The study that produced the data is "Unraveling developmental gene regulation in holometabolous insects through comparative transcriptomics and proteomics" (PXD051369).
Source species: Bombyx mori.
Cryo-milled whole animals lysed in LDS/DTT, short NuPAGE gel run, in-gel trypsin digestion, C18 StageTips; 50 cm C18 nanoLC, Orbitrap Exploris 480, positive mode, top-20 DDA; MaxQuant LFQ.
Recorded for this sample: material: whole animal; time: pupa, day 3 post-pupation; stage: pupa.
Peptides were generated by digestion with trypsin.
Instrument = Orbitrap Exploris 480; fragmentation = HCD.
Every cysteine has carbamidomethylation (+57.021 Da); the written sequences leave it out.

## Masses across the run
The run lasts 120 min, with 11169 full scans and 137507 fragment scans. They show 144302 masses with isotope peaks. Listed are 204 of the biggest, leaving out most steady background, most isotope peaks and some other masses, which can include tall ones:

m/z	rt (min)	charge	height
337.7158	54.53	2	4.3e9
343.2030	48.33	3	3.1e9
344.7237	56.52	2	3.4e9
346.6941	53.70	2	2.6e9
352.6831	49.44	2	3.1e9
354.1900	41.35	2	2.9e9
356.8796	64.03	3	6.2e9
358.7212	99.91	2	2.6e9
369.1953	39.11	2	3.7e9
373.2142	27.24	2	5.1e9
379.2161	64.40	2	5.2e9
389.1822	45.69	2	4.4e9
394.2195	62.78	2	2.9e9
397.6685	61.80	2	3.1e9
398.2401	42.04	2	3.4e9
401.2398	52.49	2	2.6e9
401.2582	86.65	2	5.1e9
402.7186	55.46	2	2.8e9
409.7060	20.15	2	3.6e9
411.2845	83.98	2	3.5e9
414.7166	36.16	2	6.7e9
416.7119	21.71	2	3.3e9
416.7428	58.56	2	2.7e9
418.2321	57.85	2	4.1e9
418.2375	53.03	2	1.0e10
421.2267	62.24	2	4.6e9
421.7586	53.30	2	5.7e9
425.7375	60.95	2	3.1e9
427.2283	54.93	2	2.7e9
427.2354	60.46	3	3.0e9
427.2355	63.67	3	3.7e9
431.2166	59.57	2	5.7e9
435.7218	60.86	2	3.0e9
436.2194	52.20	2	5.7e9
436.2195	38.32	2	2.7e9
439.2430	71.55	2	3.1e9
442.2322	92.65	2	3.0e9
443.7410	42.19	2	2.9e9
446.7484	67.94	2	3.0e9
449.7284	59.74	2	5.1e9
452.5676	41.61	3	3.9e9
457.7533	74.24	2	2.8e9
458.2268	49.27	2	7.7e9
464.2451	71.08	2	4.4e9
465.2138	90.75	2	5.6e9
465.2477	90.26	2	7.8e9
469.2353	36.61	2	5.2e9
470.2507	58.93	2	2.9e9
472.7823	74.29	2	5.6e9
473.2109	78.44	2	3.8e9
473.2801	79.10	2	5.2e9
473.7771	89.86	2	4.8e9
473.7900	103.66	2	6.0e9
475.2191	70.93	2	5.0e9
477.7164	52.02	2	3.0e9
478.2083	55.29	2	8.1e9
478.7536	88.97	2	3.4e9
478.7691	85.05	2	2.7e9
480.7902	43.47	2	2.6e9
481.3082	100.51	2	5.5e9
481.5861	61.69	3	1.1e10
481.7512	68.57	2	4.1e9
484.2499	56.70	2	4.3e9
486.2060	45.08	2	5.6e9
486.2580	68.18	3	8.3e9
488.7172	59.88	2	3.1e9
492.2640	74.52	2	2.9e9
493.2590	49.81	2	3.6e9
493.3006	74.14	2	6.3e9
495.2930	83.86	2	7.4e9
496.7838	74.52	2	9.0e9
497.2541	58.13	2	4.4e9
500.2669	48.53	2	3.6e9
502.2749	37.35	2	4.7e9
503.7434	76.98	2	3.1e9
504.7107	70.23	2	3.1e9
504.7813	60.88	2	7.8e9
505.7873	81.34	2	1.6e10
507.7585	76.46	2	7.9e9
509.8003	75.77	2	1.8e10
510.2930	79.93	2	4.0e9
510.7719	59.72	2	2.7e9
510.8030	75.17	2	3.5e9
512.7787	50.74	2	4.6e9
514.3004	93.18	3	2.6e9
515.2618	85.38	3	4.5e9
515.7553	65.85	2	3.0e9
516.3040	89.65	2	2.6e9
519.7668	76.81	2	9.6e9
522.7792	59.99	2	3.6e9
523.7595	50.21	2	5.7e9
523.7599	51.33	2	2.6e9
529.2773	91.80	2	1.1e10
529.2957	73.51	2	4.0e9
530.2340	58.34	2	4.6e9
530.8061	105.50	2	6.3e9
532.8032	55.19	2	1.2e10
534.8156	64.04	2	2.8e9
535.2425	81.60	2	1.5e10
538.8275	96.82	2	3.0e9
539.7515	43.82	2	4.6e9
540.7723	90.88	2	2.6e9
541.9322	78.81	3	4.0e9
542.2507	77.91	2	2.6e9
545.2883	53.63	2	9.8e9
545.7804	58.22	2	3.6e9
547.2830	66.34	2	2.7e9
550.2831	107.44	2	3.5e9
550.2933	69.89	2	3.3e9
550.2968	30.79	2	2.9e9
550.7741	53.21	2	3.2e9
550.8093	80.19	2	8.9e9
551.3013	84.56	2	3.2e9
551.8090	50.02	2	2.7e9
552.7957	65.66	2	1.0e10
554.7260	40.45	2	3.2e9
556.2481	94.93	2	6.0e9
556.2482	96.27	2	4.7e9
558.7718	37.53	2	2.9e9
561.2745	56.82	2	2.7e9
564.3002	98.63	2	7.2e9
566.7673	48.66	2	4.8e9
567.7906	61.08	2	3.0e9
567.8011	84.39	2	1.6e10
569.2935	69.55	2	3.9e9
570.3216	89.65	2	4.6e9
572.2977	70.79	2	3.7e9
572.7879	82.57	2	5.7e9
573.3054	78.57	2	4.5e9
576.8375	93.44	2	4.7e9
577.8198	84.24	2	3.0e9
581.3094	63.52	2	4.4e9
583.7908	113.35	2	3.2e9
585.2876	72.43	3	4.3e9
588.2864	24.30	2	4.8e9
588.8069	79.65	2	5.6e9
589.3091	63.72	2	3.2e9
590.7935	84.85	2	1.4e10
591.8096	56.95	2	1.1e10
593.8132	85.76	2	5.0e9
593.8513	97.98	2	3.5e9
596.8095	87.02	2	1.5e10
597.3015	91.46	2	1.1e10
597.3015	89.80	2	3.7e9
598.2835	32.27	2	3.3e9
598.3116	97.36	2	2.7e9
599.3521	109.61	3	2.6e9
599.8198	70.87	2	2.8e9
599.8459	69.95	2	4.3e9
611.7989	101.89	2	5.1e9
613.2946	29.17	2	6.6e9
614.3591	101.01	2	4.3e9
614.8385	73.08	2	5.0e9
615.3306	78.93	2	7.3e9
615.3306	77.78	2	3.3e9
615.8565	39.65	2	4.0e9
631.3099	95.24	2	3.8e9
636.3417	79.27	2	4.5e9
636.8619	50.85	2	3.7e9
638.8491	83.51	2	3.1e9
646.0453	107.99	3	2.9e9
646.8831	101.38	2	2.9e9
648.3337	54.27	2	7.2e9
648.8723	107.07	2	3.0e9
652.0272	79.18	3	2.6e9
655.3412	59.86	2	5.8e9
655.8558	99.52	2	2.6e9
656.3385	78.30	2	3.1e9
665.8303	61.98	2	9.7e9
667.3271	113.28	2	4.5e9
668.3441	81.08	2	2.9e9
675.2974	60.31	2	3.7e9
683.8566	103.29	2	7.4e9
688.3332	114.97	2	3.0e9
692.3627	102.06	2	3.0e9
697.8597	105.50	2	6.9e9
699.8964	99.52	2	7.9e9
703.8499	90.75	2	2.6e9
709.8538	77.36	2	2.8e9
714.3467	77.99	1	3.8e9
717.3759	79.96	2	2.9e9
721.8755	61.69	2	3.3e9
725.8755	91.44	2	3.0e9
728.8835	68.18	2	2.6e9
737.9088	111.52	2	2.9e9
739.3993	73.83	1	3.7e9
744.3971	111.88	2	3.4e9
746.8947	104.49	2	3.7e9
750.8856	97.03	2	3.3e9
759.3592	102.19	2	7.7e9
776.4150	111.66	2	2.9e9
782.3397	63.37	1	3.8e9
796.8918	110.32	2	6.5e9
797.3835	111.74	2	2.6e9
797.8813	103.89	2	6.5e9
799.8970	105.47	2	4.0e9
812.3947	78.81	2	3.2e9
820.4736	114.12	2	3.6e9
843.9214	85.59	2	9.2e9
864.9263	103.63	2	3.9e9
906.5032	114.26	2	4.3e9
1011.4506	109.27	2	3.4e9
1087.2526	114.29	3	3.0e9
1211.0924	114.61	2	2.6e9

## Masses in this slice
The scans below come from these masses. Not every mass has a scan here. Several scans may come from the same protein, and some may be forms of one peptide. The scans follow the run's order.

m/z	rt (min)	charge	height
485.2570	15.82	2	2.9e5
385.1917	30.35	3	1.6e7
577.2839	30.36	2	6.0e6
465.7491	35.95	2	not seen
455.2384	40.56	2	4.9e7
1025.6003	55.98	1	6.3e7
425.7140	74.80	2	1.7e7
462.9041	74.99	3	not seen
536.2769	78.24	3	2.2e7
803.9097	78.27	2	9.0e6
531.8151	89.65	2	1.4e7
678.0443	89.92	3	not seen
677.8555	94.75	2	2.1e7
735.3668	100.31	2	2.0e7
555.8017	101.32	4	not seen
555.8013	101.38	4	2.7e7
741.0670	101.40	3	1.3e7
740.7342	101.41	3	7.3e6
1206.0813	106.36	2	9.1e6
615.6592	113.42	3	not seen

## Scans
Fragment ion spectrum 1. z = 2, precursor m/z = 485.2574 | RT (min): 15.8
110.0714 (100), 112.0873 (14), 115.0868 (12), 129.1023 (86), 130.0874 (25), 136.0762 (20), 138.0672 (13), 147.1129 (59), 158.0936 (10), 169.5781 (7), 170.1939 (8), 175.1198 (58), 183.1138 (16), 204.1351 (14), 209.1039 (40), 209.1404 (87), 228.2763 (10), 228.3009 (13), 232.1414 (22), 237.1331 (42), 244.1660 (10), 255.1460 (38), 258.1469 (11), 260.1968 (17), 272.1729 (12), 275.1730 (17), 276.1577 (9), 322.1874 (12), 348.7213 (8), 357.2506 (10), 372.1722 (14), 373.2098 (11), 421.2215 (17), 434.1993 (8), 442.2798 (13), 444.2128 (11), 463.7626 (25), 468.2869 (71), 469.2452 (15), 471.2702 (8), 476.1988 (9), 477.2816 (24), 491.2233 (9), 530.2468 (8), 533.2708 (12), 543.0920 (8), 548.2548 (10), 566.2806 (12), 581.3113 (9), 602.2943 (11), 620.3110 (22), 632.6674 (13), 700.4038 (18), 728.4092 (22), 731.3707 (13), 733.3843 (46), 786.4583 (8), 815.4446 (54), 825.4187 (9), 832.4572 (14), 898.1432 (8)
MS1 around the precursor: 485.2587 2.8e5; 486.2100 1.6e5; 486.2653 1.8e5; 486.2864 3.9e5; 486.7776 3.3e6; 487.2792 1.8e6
Identified fragments:
147.1129	y1+
204.1351	y2+
275.1730	y3+
533.2708	y6+
620.3110	y7+
733.3843	y8+
832.4572	y9+
237.1331	b2+
581.3113	b6+
129.1023	y1-H2O+
130.0874	y1-NH3+
258.1469	y3-NH3+
602.2943	y7-H2O+
815.4446	y9-NH3+
209.1404	a2+
110.0714	immonium H
Likeliest peptide: HVISGSNAGK
Estimated confidence: probable, 90%

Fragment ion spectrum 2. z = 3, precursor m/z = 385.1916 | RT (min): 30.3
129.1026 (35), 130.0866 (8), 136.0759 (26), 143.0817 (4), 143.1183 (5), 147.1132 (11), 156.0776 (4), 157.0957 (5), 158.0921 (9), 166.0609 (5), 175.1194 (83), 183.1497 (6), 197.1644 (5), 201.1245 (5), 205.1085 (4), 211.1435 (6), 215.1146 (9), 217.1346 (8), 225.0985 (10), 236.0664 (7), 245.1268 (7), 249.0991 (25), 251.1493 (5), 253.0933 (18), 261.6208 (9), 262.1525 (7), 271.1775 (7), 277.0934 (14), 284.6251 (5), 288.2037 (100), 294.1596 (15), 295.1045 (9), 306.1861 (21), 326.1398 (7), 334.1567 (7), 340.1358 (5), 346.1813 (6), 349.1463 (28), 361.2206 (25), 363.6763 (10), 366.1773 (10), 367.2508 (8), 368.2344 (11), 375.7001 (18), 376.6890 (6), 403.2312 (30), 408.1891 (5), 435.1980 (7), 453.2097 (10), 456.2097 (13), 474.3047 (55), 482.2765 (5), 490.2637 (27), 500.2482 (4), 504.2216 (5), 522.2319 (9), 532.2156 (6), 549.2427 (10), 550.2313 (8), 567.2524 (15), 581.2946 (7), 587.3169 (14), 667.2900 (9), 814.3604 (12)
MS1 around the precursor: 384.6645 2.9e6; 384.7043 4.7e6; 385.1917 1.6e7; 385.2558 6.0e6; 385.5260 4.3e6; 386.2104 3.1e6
Identified fragments:
175.1194	y1+
288.2037	y2+
403.2312	y3+
490.2637	y4+
587.3169	y5+
294.1596	y5++
366.1773	b3+
453.2097	b4+
567.2524	b5+
158.0921	y1-NH3+
271.1775	y2-NH3+
435.1980	b4-H2O+
549.2427	b5-H2O+
550.2313	b5-NH3+
201.1245	a2+
Likeliest peptide: LDHSNPSDLR
Estimated confidence: confident, 99%

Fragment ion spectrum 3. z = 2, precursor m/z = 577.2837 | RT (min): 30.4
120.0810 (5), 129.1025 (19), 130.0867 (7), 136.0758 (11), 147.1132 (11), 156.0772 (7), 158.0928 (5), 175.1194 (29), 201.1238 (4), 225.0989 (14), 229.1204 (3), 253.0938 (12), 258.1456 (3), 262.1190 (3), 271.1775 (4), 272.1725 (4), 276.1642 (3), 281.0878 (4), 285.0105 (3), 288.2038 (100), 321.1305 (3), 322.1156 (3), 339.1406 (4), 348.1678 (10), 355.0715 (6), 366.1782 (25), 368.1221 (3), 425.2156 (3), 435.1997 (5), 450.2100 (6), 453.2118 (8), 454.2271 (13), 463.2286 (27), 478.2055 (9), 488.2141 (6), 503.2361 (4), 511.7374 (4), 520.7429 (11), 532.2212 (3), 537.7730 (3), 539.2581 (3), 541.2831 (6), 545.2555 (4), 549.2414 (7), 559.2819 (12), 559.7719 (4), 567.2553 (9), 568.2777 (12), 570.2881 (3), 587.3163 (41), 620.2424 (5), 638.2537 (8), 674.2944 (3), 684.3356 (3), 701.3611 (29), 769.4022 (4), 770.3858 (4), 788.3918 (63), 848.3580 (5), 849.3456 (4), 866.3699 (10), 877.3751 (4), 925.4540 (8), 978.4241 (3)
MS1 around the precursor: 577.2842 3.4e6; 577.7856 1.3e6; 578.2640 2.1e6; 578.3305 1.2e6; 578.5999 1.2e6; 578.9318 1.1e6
The same neutral mass as scan 2, at another charge and at about the same time. The peaks in common include that scan's b3+, b4+, b5+, y1+, y2+ and y5+.
Identified fragments:
175.1194	y1+
288.2038	y2+
587.3163	y5+
701.3611	y6+
788.3918	y7+
925.4540	y8+
463.2286	y8++
520.7429	y9++
229.1204	b2+
366.1782	b3+
453.2118	b4+
567.2553	b5+
866.3699	b8+
158.0928	y1-NH3+
271.1775	y2-NH3+
570.2881	y5-NH3+
684.3356	y6-NH3+
770.3858	y7-H2O+
454.2271	y8-H2O++
511.7374	y9-H2O++
348.1678	b3-H2O+
435.1997	b4-H2O+
549.2414	b5-H2O+
848.3580	b8-H2O+
849.3456	b8-NH3+
201.1238	a2+
425.2156	a4+
539.2581	a5+
568.2777	parent-H2O++
225.0989	internal HS
253.0938	internal DH
321.1305	internal HSN-H2O
339.1406	internal HSN
Likeliest peptide: LDHSNPSDLR
Estimated confidence: confident, 99%

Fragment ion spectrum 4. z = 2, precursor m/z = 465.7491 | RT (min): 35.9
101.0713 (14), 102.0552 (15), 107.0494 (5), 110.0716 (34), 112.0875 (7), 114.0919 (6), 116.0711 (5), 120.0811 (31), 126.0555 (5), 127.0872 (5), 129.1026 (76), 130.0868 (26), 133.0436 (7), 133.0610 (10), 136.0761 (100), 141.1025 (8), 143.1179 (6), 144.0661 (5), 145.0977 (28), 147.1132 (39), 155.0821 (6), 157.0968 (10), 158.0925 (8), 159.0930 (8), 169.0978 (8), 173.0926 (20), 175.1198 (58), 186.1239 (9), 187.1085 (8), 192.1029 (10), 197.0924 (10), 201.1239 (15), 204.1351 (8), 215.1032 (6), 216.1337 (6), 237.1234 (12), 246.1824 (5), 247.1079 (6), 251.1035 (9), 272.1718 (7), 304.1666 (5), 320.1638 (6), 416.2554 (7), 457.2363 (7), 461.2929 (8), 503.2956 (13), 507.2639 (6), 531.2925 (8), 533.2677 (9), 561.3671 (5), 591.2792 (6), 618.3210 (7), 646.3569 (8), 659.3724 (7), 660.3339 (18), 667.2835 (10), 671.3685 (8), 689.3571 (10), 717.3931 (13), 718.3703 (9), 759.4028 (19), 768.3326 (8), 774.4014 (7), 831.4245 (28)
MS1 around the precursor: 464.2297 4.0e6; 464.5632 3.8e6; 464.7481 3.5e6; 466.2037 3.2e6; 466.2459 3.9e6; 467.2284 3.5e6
Identified fragments: none made
Likeliest peptide: none found

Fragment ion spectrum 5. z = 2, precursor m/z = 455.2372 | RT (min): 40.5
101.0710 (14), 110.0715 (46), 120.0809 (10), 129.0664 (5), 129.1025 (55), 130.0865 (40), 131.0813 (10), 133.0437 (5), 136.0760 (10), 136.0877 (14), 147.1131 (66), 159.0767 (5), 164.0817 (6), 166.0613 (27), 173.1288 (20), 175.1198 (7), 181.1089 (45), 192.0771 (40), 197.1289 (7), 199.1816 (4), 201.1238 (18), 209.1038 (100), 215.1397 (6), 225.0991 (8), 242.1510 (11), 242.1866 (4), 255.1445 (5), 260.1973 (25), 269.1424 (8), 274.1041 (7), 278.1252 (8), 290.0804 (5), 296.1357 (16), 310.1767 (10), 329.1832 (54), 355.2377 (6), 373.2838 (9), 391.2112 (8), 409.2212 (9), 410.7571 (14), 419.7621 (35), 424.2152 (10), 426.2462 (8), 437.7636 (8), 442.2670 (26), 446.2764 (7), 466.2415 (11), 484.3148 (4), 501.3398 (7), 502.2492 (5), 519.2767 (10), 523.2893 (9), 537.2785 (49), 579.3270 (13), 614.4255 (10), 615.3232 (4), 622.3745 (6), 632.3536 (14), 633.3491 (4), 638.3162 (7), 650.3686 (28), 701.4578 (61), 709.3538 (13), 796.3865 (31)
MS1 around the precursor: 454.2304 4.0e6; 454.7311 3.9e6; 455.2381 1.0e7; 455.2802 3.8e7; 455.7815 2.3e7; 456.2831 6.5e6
Identified fragments:
147.1131	y1+
310.1767	y2+
424.2152	y3+
523.2893	y4+
638.3162	y5+
709.3538	y6+
796.3865	y7+
201.1238	b2+
129.1025	y1-H2O+
130.0865	y1-NH3+
173.1288	a2+
274.1041	internal SAD
136.0760	immonium Y
Likeliest peptide: ISADVNYK
Estimated confidence: confident, 99%
Probable co-eluting peptide: AHSIQIIK (2+, m/z 455.28): b2+ 209.1038, y2+ 260.1973, b3+ 296.1357, y3+ 373.2838, b4+ 409.2212, y4+ 501.3398, b5+ 537.2785, y5+ 614.4255, y6+ 701.4578

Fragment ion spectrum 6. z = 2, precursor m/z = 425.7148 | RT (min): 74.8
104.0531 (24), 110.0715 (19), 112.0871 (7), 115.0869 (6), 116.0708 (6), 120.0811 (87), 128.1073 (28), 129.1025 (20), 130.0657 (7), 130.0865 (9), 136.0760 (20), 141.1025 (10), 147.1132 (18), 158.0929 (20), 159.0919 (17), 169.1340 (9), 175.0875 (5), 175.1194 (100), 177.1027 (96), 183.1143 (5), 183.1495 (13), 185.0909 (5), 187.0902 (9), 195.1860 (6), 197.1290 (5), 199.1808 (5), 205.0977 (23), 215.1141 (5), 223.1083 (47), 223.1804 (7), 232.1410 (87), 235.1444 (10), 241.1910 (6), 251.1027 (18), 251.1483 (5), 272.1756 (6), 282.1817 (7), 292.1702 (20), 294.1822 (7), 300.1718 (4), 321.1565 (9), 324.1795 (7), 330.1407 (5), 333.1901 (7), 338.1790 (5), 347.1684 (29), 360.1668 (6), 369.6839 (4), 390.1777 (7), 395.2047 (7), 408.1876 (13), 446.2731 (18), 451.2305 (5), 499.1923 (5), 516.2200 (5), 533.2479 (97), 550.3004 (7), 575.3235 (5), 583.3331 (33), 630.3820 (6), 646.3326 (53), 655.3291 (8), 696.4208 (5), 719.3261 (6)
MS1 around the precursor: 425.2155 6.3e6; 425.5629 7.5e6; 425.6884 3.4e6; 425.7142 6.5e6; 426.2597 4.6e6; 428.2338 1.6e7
Identified fragments:
175.1194	y1+
232.1410	y2+
347.1684	y3+
533.2479	y4+
646.3326	y5+
205.0977	b2+
158.0929	y1-NH3+
215.1141	y2-NH3+
330.1407	y3-NH3+
516.2200	y4-NH3+
300.1718	b3-H2O+
177.1027	a2+
112.0871	immonium R-NH3
120.0811	immonium F
159.0919	immonium W
Likeliest peptide: GFIWDGR
Estimated confidence: confident, 98%

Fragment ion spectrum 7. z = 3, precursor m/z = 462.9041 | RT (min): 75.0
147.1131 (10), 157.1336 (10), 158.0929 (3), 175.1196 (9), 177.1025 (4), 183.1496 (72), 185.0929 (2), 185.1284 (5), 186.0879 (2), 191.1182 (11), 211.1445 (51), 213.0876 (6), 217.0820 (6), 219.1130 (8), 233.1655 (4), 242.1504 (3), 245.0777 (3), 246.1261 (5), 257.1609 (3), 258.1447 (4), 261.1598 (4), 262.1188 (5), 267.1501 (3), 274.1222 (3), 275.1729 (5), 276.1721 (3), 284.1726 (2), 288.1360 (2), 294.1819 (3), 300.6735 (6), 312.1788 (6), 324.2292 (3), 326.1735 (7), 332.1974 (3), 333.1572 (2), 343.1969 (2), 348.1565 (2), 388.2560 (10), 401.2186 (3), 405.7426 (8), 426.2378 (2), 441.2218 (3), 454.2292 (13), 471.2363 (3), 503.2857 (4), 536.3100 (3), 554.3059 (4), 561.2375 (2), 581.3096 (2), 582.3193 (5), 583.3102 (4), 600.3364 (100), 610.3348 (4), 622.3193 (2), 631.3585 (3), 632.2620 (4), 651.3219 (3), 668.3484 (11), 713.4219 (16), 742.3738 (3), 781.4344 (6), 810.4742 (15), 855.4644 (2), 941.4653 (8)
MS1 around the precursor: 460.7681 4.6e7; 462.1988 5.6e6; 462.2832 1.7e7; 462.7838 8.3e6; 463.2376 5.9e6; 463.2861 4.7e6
Identified fragments:
175.1196	y1+
312.1788	y2+
441.2218	y3+
554.3059	y4+
668.3484	y5+
781.4344	y6+
941.4653	y7+
471.2363	y7++
262.1188	b2+
333.1572	b3+
158.0929	y1-NH3+
651.3219	y5-NH3+
Likeliest peptide: FNALCINLEHR
Estimated confidence: probable, 90%

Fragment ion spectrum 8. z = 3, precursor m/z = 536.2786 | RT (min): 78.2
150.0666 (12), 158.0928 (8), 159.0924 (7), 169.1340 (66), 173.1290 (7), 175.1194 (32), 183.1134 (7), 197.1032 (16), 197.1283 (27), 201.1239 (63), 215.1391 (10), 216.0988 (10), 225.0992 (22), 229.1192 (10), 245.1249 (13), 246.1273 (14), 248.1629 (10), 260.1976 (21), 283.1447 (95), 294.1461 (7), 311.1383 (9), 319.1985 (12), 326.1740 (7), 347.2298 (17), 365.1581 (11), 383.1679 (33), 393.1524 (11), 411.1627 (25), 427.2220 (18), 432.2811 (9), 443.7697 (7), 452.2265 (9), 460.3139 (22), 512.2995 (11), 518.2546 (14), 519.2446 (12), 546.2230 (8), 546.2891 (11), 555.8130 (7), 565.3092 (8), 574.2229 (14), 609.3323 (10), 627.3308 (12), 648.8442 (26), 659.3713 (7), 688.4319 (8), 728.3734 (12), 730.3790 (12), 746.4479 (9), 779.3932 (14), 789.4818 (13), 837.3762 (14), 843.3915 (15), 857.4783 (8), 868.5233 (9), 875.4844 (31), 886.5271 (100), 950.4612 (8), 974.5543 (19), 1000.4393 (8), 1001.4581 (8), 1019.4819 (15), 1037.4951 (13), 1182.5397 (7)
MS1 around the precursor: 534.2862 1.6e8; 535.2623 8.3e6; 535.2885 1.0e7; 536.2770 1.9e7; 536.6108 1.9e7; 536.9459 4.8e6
Identified fragments:
260.1976	y2+
347.2298	y3+
460.3139	y4+
688.4319	y6+
789.4818	y7+
886.5271	y8+
443.7697	y8++
512.2995	y9++
555.8130	y10++
648.8442	y12++
730.3790	y13++
311.1383	b2+
868.5233	y8-H2O+
283.1447	a2+
411.1627	internal GESH
427.2220	internal PTLD
Likeliest peptide: FYGESHPTLDLSIK
Estimated confidence: confident, 99%

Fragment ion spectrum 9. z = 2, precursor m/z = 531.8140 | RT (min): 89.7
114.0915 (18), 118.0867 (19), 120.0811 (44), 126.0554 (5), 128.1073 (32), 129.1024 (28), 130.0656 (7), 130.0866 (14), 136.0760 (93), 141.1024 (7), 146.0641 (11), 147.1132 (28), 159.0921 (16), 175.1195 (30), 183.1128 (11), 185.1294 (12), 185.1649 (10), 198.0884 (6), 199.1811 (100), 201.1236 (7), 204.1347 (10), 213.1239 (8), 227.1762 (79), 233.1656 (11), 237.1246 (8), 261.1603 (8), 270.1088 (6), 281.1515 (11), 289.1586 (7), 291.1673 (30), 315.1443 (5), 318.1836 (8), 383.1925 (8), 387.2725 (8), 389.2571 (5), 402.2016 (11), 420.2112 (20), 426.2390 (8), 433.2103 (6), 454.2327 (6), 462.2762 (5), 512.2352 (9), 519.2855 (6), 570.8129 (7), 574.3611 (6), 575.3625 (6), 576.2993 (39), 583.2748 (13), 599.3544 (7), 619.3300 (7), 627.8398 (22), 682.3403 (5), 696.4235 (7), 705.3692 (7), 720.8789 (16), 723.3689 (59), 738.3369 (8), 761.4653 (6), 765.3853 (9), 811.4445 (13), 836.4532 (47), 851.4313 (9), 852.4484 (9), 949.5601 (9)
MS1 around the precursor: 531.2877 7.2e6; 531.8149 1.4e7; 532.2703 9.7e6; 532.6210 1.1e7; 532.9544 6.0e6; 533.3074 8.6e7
Identified fragments:
147.1132	y1+
204.1347	y2+
291.1673	y3+
420.2112	y4+
576.2993	y6+
723.3689	y7+
836.4532	y8+
227.1762	b2+
129.1024	y1-H2O+
130.0866	y1-NH3+
402.2016	y4-H2O+
199.1811	a2+
233.1656	internal IF-CO
261.1603	internal IF
318.1836	internal IFG
433.2103	internal FGVE
120.0811	immonium F
Likeliest peptide: ILIFGVESGK
Estimated confidence: confident, 99%

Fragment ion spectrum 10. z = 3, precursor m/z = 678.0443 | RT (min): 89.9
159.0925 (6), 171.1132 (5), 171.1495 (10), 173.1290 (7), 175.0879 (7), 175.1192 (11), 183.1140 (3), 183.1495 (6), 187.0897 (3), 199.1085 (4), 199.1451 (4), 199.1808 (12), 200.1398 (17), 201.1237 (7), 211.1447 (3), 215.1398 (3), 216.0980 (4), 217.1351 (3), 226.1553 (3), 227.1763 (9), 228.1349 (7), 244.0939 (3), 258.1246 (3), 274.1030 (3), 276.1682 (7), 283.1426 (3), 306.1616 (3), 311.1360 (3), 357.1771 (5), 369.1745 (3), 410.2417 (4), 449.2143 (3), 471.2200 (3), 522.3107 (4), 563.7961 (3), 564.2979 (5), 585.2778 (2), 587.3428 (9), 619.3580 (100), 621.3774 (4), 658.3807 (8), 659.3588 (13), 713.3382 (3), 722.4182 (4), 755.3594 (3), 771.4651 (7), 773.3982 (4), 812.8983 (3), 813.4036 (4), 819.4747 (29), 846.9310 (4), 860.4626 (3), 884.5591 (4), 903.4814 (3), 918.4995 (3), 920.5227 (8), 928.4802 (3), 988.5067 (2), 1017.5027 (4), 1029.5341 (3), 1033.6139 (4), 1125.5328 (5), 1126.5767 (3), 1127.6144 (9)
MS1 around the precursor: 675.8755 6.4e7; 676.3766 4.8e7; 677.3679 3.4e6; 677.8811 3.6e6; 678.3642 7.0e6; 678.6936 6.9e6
Identified fragments:
175.1192	y1+
276.1682	y2+
860.4626	y7+
988.5067	y8+
773.3982	y14++
846.9310	y15++
903.4814	y16++
227.1763	b2+
199.1808	a2+
Likeliest peptide: ILIFGVESGKQEQVLDTR
Estimated confidence: probable, 90%
Probable co-eluting peptide: AWQQAAGASQLTPTVAYIR (3+, m/z 678.03): b2+ 258.1246, b5+ 585.2778, y5+ 621.3774, b7+ 713.3382, y6+ 722.4182, y7+ 819.4747, y8+ 920.5227, y9+ 1033.6139

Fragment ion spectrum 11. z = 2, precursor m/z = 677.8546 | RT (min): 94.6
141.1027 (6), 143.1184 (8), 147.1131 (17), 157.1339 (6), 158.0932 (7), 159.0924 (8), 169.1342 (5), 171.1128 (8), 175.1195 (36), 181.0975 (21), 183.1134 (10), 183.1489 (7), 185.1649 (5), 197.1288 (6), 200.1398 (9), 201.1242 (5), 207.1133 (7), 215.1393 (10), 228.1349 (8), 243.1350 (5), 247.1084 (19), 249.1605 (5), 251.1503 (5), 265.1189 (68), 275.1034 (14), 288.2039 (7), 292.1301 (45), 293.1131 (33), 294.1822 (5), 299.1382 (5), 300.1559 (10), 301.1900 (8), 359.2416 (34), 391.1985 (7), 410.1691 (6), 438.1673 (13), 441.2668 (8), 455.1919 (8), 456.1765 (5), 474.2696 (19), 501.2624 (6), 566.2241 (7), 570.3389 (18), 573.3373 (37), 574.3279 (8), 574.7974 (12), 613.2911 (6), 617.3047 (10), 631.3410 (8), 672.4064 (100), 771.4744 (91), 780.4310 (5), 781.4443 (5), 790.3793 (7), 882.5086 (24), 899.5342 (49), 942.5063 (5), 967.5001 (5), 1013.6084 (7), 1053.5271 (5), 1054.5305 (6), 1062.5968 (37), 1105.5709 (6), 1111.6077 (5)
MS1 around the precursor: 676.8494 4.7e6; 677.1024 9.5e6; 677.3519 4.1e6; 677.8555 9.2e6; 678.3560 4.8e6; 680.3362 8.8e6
Identified fragments:
175.1195	y1+
288.2039	y2+
359.2416	y3+
474.2696	y4+
573.3373	y5+
672.4064	y6+
771.4744	y7+
899.5342	y8+
1062.5968	y9+
293.1131	b2+
456.1765	b3+
158.0932	y1-NH3+
882.5086	y8-NH3+
441.2668	y8-H2O++
275.1034	b2-H2O+
438.1673	b3-H2O+
566.2241	b4-H2O+
265.1189	a2+
200.1398	internal QV-CO
228.1349	internal QV
292.1301	internal YQ
300.1559	internal DAL
391.1985	internal YQV
455.1919	internal YYQ
Likeliest peptide: EYYQVVVDALR
Estimated confidence: confident, 99%

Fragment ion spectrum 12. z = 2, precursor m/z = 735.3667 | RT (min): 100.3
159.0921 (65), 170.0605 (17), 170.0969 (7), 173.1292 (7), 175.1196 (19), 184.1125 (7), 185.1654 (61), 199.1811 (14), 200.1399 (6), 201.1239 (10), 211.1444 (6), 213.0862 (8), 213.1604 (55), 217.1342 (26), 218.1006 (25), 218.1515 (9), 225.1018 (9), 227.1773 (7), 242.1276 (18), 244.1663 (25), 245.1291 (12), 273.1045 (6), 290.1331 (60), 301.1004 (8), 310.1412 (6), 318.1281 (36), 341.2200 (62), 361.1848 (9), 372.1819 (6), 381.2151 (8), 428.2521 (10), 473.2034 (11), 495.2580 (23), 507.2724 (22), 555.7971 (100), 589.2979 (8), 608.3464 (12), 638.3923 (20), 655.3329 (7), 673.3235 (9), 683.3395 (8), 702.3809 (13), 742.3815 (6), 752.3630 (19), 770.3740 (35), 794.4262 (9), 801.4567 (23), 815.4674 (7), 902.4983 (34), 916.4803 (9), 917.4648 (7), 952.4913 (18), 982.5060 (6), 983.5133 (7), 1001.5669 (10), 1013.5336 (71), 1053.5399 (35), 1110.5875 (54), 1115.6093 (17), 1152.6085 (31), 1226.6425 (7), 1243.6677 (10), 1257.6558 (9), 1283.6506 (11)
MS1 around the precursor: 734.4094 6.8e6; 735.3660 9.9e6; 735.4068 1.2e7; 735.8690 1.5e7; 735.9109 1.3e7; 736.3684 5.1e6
Identified fragments:
218.1515	y2+
381.2151	y3+
495.2580	y4+
608.3464	y5+
794.4262	y6+
952.4913	y8+
1053.5399	y9+
1152.6085	y10+
1283.6506	y11+
318.1281	b2+
200.1399	y2-H2O+
201.1239	y2-NH3+
290.1331	a2+
159.0921	immonium W
Likeliest peptide: WMVTGTWINYAK
Estimated confidence: confident, 99%
Probable co-eluting peptide: LVFPPDYPLSPPK (2+, m/z 735.41): b2+ 213.1604, y2+ 244.1663, y3+ 341.2200, y4+ 428.2521, y6+ 638.3923, y7+ 801.4567, y8+ 916.4803, y9+ 1013.5336, y10+ 1110.5875, b11+ 1226.6425, y11+ 1257.6558

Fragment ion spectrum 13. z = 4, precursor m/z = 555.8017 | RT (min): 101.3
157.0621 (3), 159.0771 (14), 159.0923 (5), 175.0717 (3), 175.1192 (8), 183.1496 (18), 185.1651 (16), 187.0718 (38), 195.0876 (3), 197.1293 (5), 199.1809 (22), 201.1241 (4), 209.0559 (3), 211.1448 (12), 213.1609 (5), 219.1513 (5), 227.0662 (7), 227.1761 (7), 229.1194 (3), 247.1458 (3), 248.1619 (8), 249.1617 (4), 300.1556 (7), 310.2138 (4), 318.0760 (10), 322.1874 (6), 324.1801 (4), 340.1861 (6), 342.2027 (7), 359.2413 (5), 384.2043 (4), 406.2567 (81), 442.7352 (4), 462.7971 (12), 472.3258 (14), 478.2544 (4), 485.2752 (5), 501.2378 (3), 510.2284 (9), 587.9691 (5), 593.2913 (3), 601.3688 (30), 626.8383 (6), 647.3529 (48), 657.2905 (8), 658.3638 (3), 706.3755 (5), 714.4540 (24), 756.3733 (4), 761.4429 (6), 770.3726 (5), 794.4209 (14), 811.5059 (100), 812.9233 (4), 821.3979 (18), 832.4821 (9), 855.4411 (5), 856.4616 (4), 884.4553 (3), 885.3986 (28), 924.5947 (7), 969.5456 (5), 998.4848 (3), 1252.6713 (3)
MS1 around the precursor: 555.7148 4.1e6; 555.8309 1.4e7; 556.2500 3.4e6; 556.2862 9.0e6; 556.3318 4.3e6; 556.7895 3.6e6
Identified fragments:
248.1619	y2+
478.2544	y4+
761.4429	y7+
832.4821	y8+
969.5456	y9+
485.2752	y9++
1252.6713	y11+
626.8383	y11++
812.9233	y15++
587.9691	y16+++
213.1609	b2+
185.1651	a2+
159.0923	immonium W
Likeliest peptide: IVFVHGSIDPWHALGITETK
Estimated confidence: probable, 90%
Probable co-eluting peptide: GELPLELALR (2+, m/z 555.83): y1+ 175.1192, b2+ 187.0718, b3+ 300.1556, y3+ 359.2413, y4+ 472.3258, y5+ 601.3688, y6+ 714.4540, y7+ 811.5059, y8+ 924.5947

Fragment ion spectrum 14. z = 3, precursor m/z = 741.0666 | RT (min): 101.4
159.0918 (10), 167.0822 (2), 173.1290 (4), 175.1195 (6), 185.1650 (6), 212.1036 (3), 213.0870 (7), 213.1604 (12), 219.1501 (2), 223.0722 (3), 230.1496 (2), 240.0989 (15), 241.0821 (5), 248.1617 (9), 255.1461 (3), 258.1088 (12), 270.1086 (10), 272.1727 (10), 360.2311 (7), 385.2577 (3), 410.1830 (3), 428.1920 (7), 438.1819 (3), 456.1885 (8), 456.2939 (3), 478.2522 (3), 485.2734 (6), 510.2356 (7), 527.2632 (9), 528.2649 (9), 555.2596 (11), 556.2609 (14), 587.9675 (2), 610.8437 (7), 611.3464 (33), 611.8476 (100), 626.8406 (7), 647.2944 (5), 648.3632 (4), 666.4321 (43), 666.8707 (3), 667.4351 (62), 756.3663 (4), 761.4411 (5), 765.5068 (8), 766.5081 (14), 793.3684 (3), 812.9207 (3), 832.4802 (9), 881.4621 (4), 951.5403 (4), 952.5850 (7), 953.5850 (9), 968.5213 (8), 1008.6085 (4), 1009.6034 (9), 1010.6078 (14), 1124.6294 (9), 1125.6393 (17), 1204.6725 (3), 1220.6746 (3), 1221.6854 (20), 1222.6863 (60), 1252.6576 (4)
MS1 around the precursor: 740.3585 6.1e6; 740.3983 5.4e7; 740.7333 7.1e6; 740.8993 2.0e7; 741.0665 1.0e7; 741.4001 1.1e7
Identified fragments:
248.1617	y2+
478.2522	y4+
648.3632	y6+
761.4411	y7+
832.4802	y8+
485.2734	y9++
1252.6576	y11+
626.8406	y11++
812.9207	y15++
881.4621	y16++
213.1604	b2+
360.2311	b3+
968.5213	b9+
230.1496	y2-H2O+
951.5403	y9-H2O+
185.1650	a2+
159.0918	immonium W
Likeliest peptide: IVFVHGSIDPWHALGITETK isolated at M+1
Estimated confidence: probable, 90%

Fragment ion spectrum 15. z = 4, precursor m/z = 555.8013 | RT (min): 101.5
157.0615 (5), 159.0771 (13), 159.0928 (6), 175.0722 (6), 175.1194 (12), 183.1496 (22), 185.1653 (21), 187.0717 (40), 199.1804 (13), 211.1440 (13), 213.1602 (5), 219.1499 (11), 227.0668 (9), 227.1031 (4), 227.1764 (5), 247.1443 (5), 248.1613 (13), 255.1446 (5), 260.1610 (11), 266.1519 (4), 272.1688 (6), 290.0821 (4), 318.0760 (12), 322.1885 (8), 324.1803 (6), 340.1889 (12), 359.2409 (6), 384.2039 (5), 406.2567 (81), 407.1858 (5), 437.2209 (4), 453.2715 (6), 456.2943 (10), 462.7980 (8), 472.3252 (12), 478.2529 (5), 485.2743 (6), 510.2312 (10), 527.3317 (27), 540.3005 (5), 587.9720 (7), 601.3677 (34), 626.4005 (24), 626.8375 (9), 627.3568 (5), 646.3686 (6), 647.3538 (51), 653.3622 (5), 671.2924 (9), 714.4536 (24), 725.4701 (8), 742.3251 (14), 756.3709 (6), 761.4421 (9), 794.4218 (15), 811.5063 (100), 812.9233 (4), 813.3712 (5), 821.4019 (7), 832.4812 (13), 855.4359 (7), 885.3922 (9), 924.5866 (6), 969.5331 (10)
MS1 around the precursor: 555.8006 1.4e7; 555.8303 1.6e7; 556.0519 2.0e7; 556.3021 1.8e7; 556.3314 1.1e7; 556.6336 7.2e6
The same precursor as scan 13 and at about the same time. Shared peaks include that scan's y4+, y7+, y8+, y9+, y9++, y11++, y15++ and y16+++.
Identified fragments:
248.1613	y2+
478.2529	y4+
761.4421	y7+
832.4812	y8+
969.5331	y9+
485.2743	y9++
626.8375	y11++
812.9233	y15++
587.9720	y16+++
213.1602	b2+
185.1653	a2+
159.0928	immonium W
Likeliest peptide: IVFVHGSIDPWHALGITETK
Estimated confidence: probable, 90%
Probable co-eluting peptide: GELPLELALR (2+, m/z 555.83): y1+ 175.1194, b2+ 187.0717, y3+ 359.2409, y4+ 472.3252, y5+ 601.3677, y6+ 714.4536, y7+ 811.5063, y8+ 924.5866

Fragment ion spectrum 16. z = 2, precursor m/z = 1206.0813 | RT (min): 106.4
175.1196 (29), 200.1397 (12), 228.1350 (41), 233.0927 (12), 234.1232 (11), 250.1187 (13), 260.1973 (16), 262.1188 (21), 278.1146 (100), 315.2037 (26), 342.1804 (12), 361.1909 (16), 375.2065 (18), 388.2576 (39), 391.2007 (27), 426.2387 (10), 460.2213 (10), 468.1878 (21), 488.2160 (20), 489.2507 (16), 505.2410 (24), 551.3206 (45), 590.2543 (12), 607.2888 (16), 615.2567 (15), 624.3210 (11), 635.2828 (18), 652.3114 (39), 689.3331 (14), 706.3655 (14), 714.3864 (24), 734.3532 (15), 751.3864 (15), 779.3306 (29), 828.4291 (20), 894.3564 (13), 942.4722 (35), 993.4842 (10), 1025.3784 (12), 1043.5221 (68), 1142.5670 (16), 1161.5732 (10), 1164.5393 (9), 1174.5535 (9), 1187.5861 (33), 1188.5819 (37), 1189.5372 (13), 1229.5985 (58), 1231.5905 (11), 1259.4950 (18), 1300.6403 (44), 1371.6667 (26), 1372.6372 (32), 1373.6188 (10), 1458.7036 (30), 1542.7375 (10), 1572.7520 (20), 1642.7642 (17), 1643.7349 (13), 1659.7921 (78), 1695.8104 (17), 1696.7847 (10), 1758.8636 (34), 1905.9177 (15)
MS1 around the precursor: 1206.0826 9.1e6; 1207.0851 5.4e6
Identified fragments:
260.1973	y2+
388.2576	y4+
551.3206	y5+
714.3864	y6+
828.4291	y7+
942.4722	y8+
1043.5221	y9+
1229.5985	y10+
1300.6403	y11+
1371.6667	y12+
1458.7036	y13+
1572.7520	y14+
1659.7921	y15+
1758.8636	y16+
1905.9177	y17+
278.1146	b2+
391.2007	b3+
505.2410	b4+
652.3114	b5+
751.3864	b6+
1696.7847	b15+
1642.7642	y15-NH3+
488.2160	b4-NH3+
635.2828	b5-NH3+
734.3532	b6-NH3+
1164.5393	b11-NH3+
250.1187	a2+
624.3210	a5+
200.1397	internal NL-CO
228.1350	internal NL
234.1232	internal NF-CO
262.1188	internal NF
342.1804	internal NLN
361.1909	internal NFV
375.2065	internal LNF
489.2507	internal NLNF
Likeliest peptide: YNLNFVSNSAAWTNNYYGALK isolated at M+1
Estimated confidence: confident, 99%

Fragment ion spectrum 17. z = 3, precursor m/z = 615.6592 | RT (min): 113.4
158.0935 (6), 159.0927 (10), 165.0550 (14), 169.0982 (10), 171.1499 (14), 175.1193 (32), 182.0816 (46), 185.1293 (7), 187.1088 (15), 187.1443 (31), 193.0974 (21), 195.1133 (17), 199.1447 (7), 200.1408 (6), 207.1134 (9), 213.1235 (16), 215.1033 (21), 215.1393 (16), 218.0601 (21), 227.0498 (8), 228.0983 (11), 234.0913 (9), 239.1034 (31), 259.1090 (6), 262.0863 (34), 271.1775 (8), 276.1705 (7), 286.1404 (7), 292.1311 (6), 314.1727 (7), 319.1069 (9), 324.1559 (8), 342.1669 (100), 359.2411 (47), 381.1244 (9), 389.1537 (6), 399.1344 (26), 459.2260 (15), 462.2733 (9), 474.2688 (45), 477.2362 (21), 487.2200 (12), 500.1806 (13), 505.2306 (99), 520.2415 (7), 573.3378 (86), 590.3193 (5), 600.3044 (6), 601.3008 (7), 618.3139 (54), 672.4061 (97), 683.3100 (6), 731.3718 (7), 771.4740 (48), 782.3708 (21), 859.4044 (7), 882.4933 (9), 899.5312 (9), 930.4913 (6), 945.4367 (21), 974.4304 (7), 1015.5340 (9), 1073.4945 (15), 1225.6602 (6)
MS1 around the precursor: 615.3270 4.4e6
Identified fragments:
175.1193	y1+
359.2411	y3+
474.2688	y4+
573.3378	y5+
672.4061	y6+
771.4740	y7+
899.5312	y8+
1225.6602	y10+
215.1033	b2+
782.3708	b6+
945.4367	b7+
1073.4945	b8+
158.0935	y1-NH3+
271.1775	y2-NH3+
601.3008	b5-H2O+
187.1088	a2+
286.1404	internal VDA
314.1727	internal VVD
520.2415	internal DFKE
Likeliest peptide: VDFKEYYQVVVDALR isolated at M+1
Estimated confidence: confident, 99%

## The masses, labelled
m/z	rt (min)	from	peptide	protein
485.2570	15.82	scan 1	HVISGSNAGK	WD repeat domain 61 (Q1HQ69)
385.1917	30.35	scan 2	LDHSNPSDLR	Serine protease K12H4.7 (A0A8R2QY60)
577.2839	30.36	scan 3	LDHSNPSDLR	Serine protease K12H4.7 (A0A8R2QY60)
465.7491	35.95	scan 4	unassigned	-
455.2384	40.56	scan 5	ISADVNYK	Serine protease K12H4.7 (A0A8R2QY60)
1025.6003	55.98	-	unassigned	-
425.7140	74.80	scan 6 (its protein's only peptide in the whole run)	GFIWDGR	Protein sleepless (A0A8R2AP49) (rests on one peptide)
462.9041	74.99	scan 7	FNALCINLEHR	Serine protease K12H4.7 (A0A8R2QY60)
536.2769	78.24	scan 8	FYGESHPTLDLSIK	Serine protease K12H4.7 (A0A8R2QY60)
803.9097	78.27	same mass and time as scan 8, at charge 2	FYGESHPTLDLSIK	Serine protease K12H4.7 (A0A8R2QY60)
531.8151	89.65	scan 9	ILIFGVESGK	WD repeat domain 61 (Q1HQ69)
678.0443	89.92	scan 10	ILIFGVESGKQEQVLDTR	WD repeat domain 61 (Q1HQ69)
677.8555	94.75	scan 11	EYYQVVVDALR	Serine protease K12H4.7 (A0A8R2QY60)
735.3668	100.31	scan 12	WMVTGTWINYAK	Serine protease K12H4.7 (A0A8R2QY60)
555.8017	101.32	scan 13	IVFVHGSIDPWHALGITETK	Serine protease K12H4.7 (A0A8R2QY60)
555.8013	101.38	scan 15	IVFVHGSIDPWHALGITETK	Serine protease K12H4.7 (A0A8R2QY60)
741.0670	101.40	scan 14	IVFVHGSIDPWHALGITETK isolated at M+1	Serine protease K12H4.7 (A0A8R2QY60)
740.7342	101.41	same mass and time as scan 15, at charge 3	IVFVHGSIDPWHALGITETK	Serine protease K12H4.7 (A0A8R2QY60)
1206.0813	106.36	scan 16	YNLNFVSNSAAWTNNYYGALK isolated at M+1	Serine protease K12H4.7 (A0A8R2QY60)
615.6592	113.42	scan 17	VDFKEYYQVVVDALR isolated at M+1	Serine protease K12H4.7 (A0A8R2QY60)

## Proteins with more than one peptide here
- Scans 1, 9 and 10: 3 peptides of WD repeat domain 61 (732907, Q1HQ69). These scans cover residues 144-171 of its 329 residues.
- Scans 2, 3, 5, 7, 8, 11, 12, 13, 14, 15, 16 and 17: 9 peptides of Serine protease K12H4.7 (A0A8R2QY60). These scans cover residues 58-67, 102-113, 115-139, 209-223, 294-301, 406-426 and 432-451 of its 496 residues.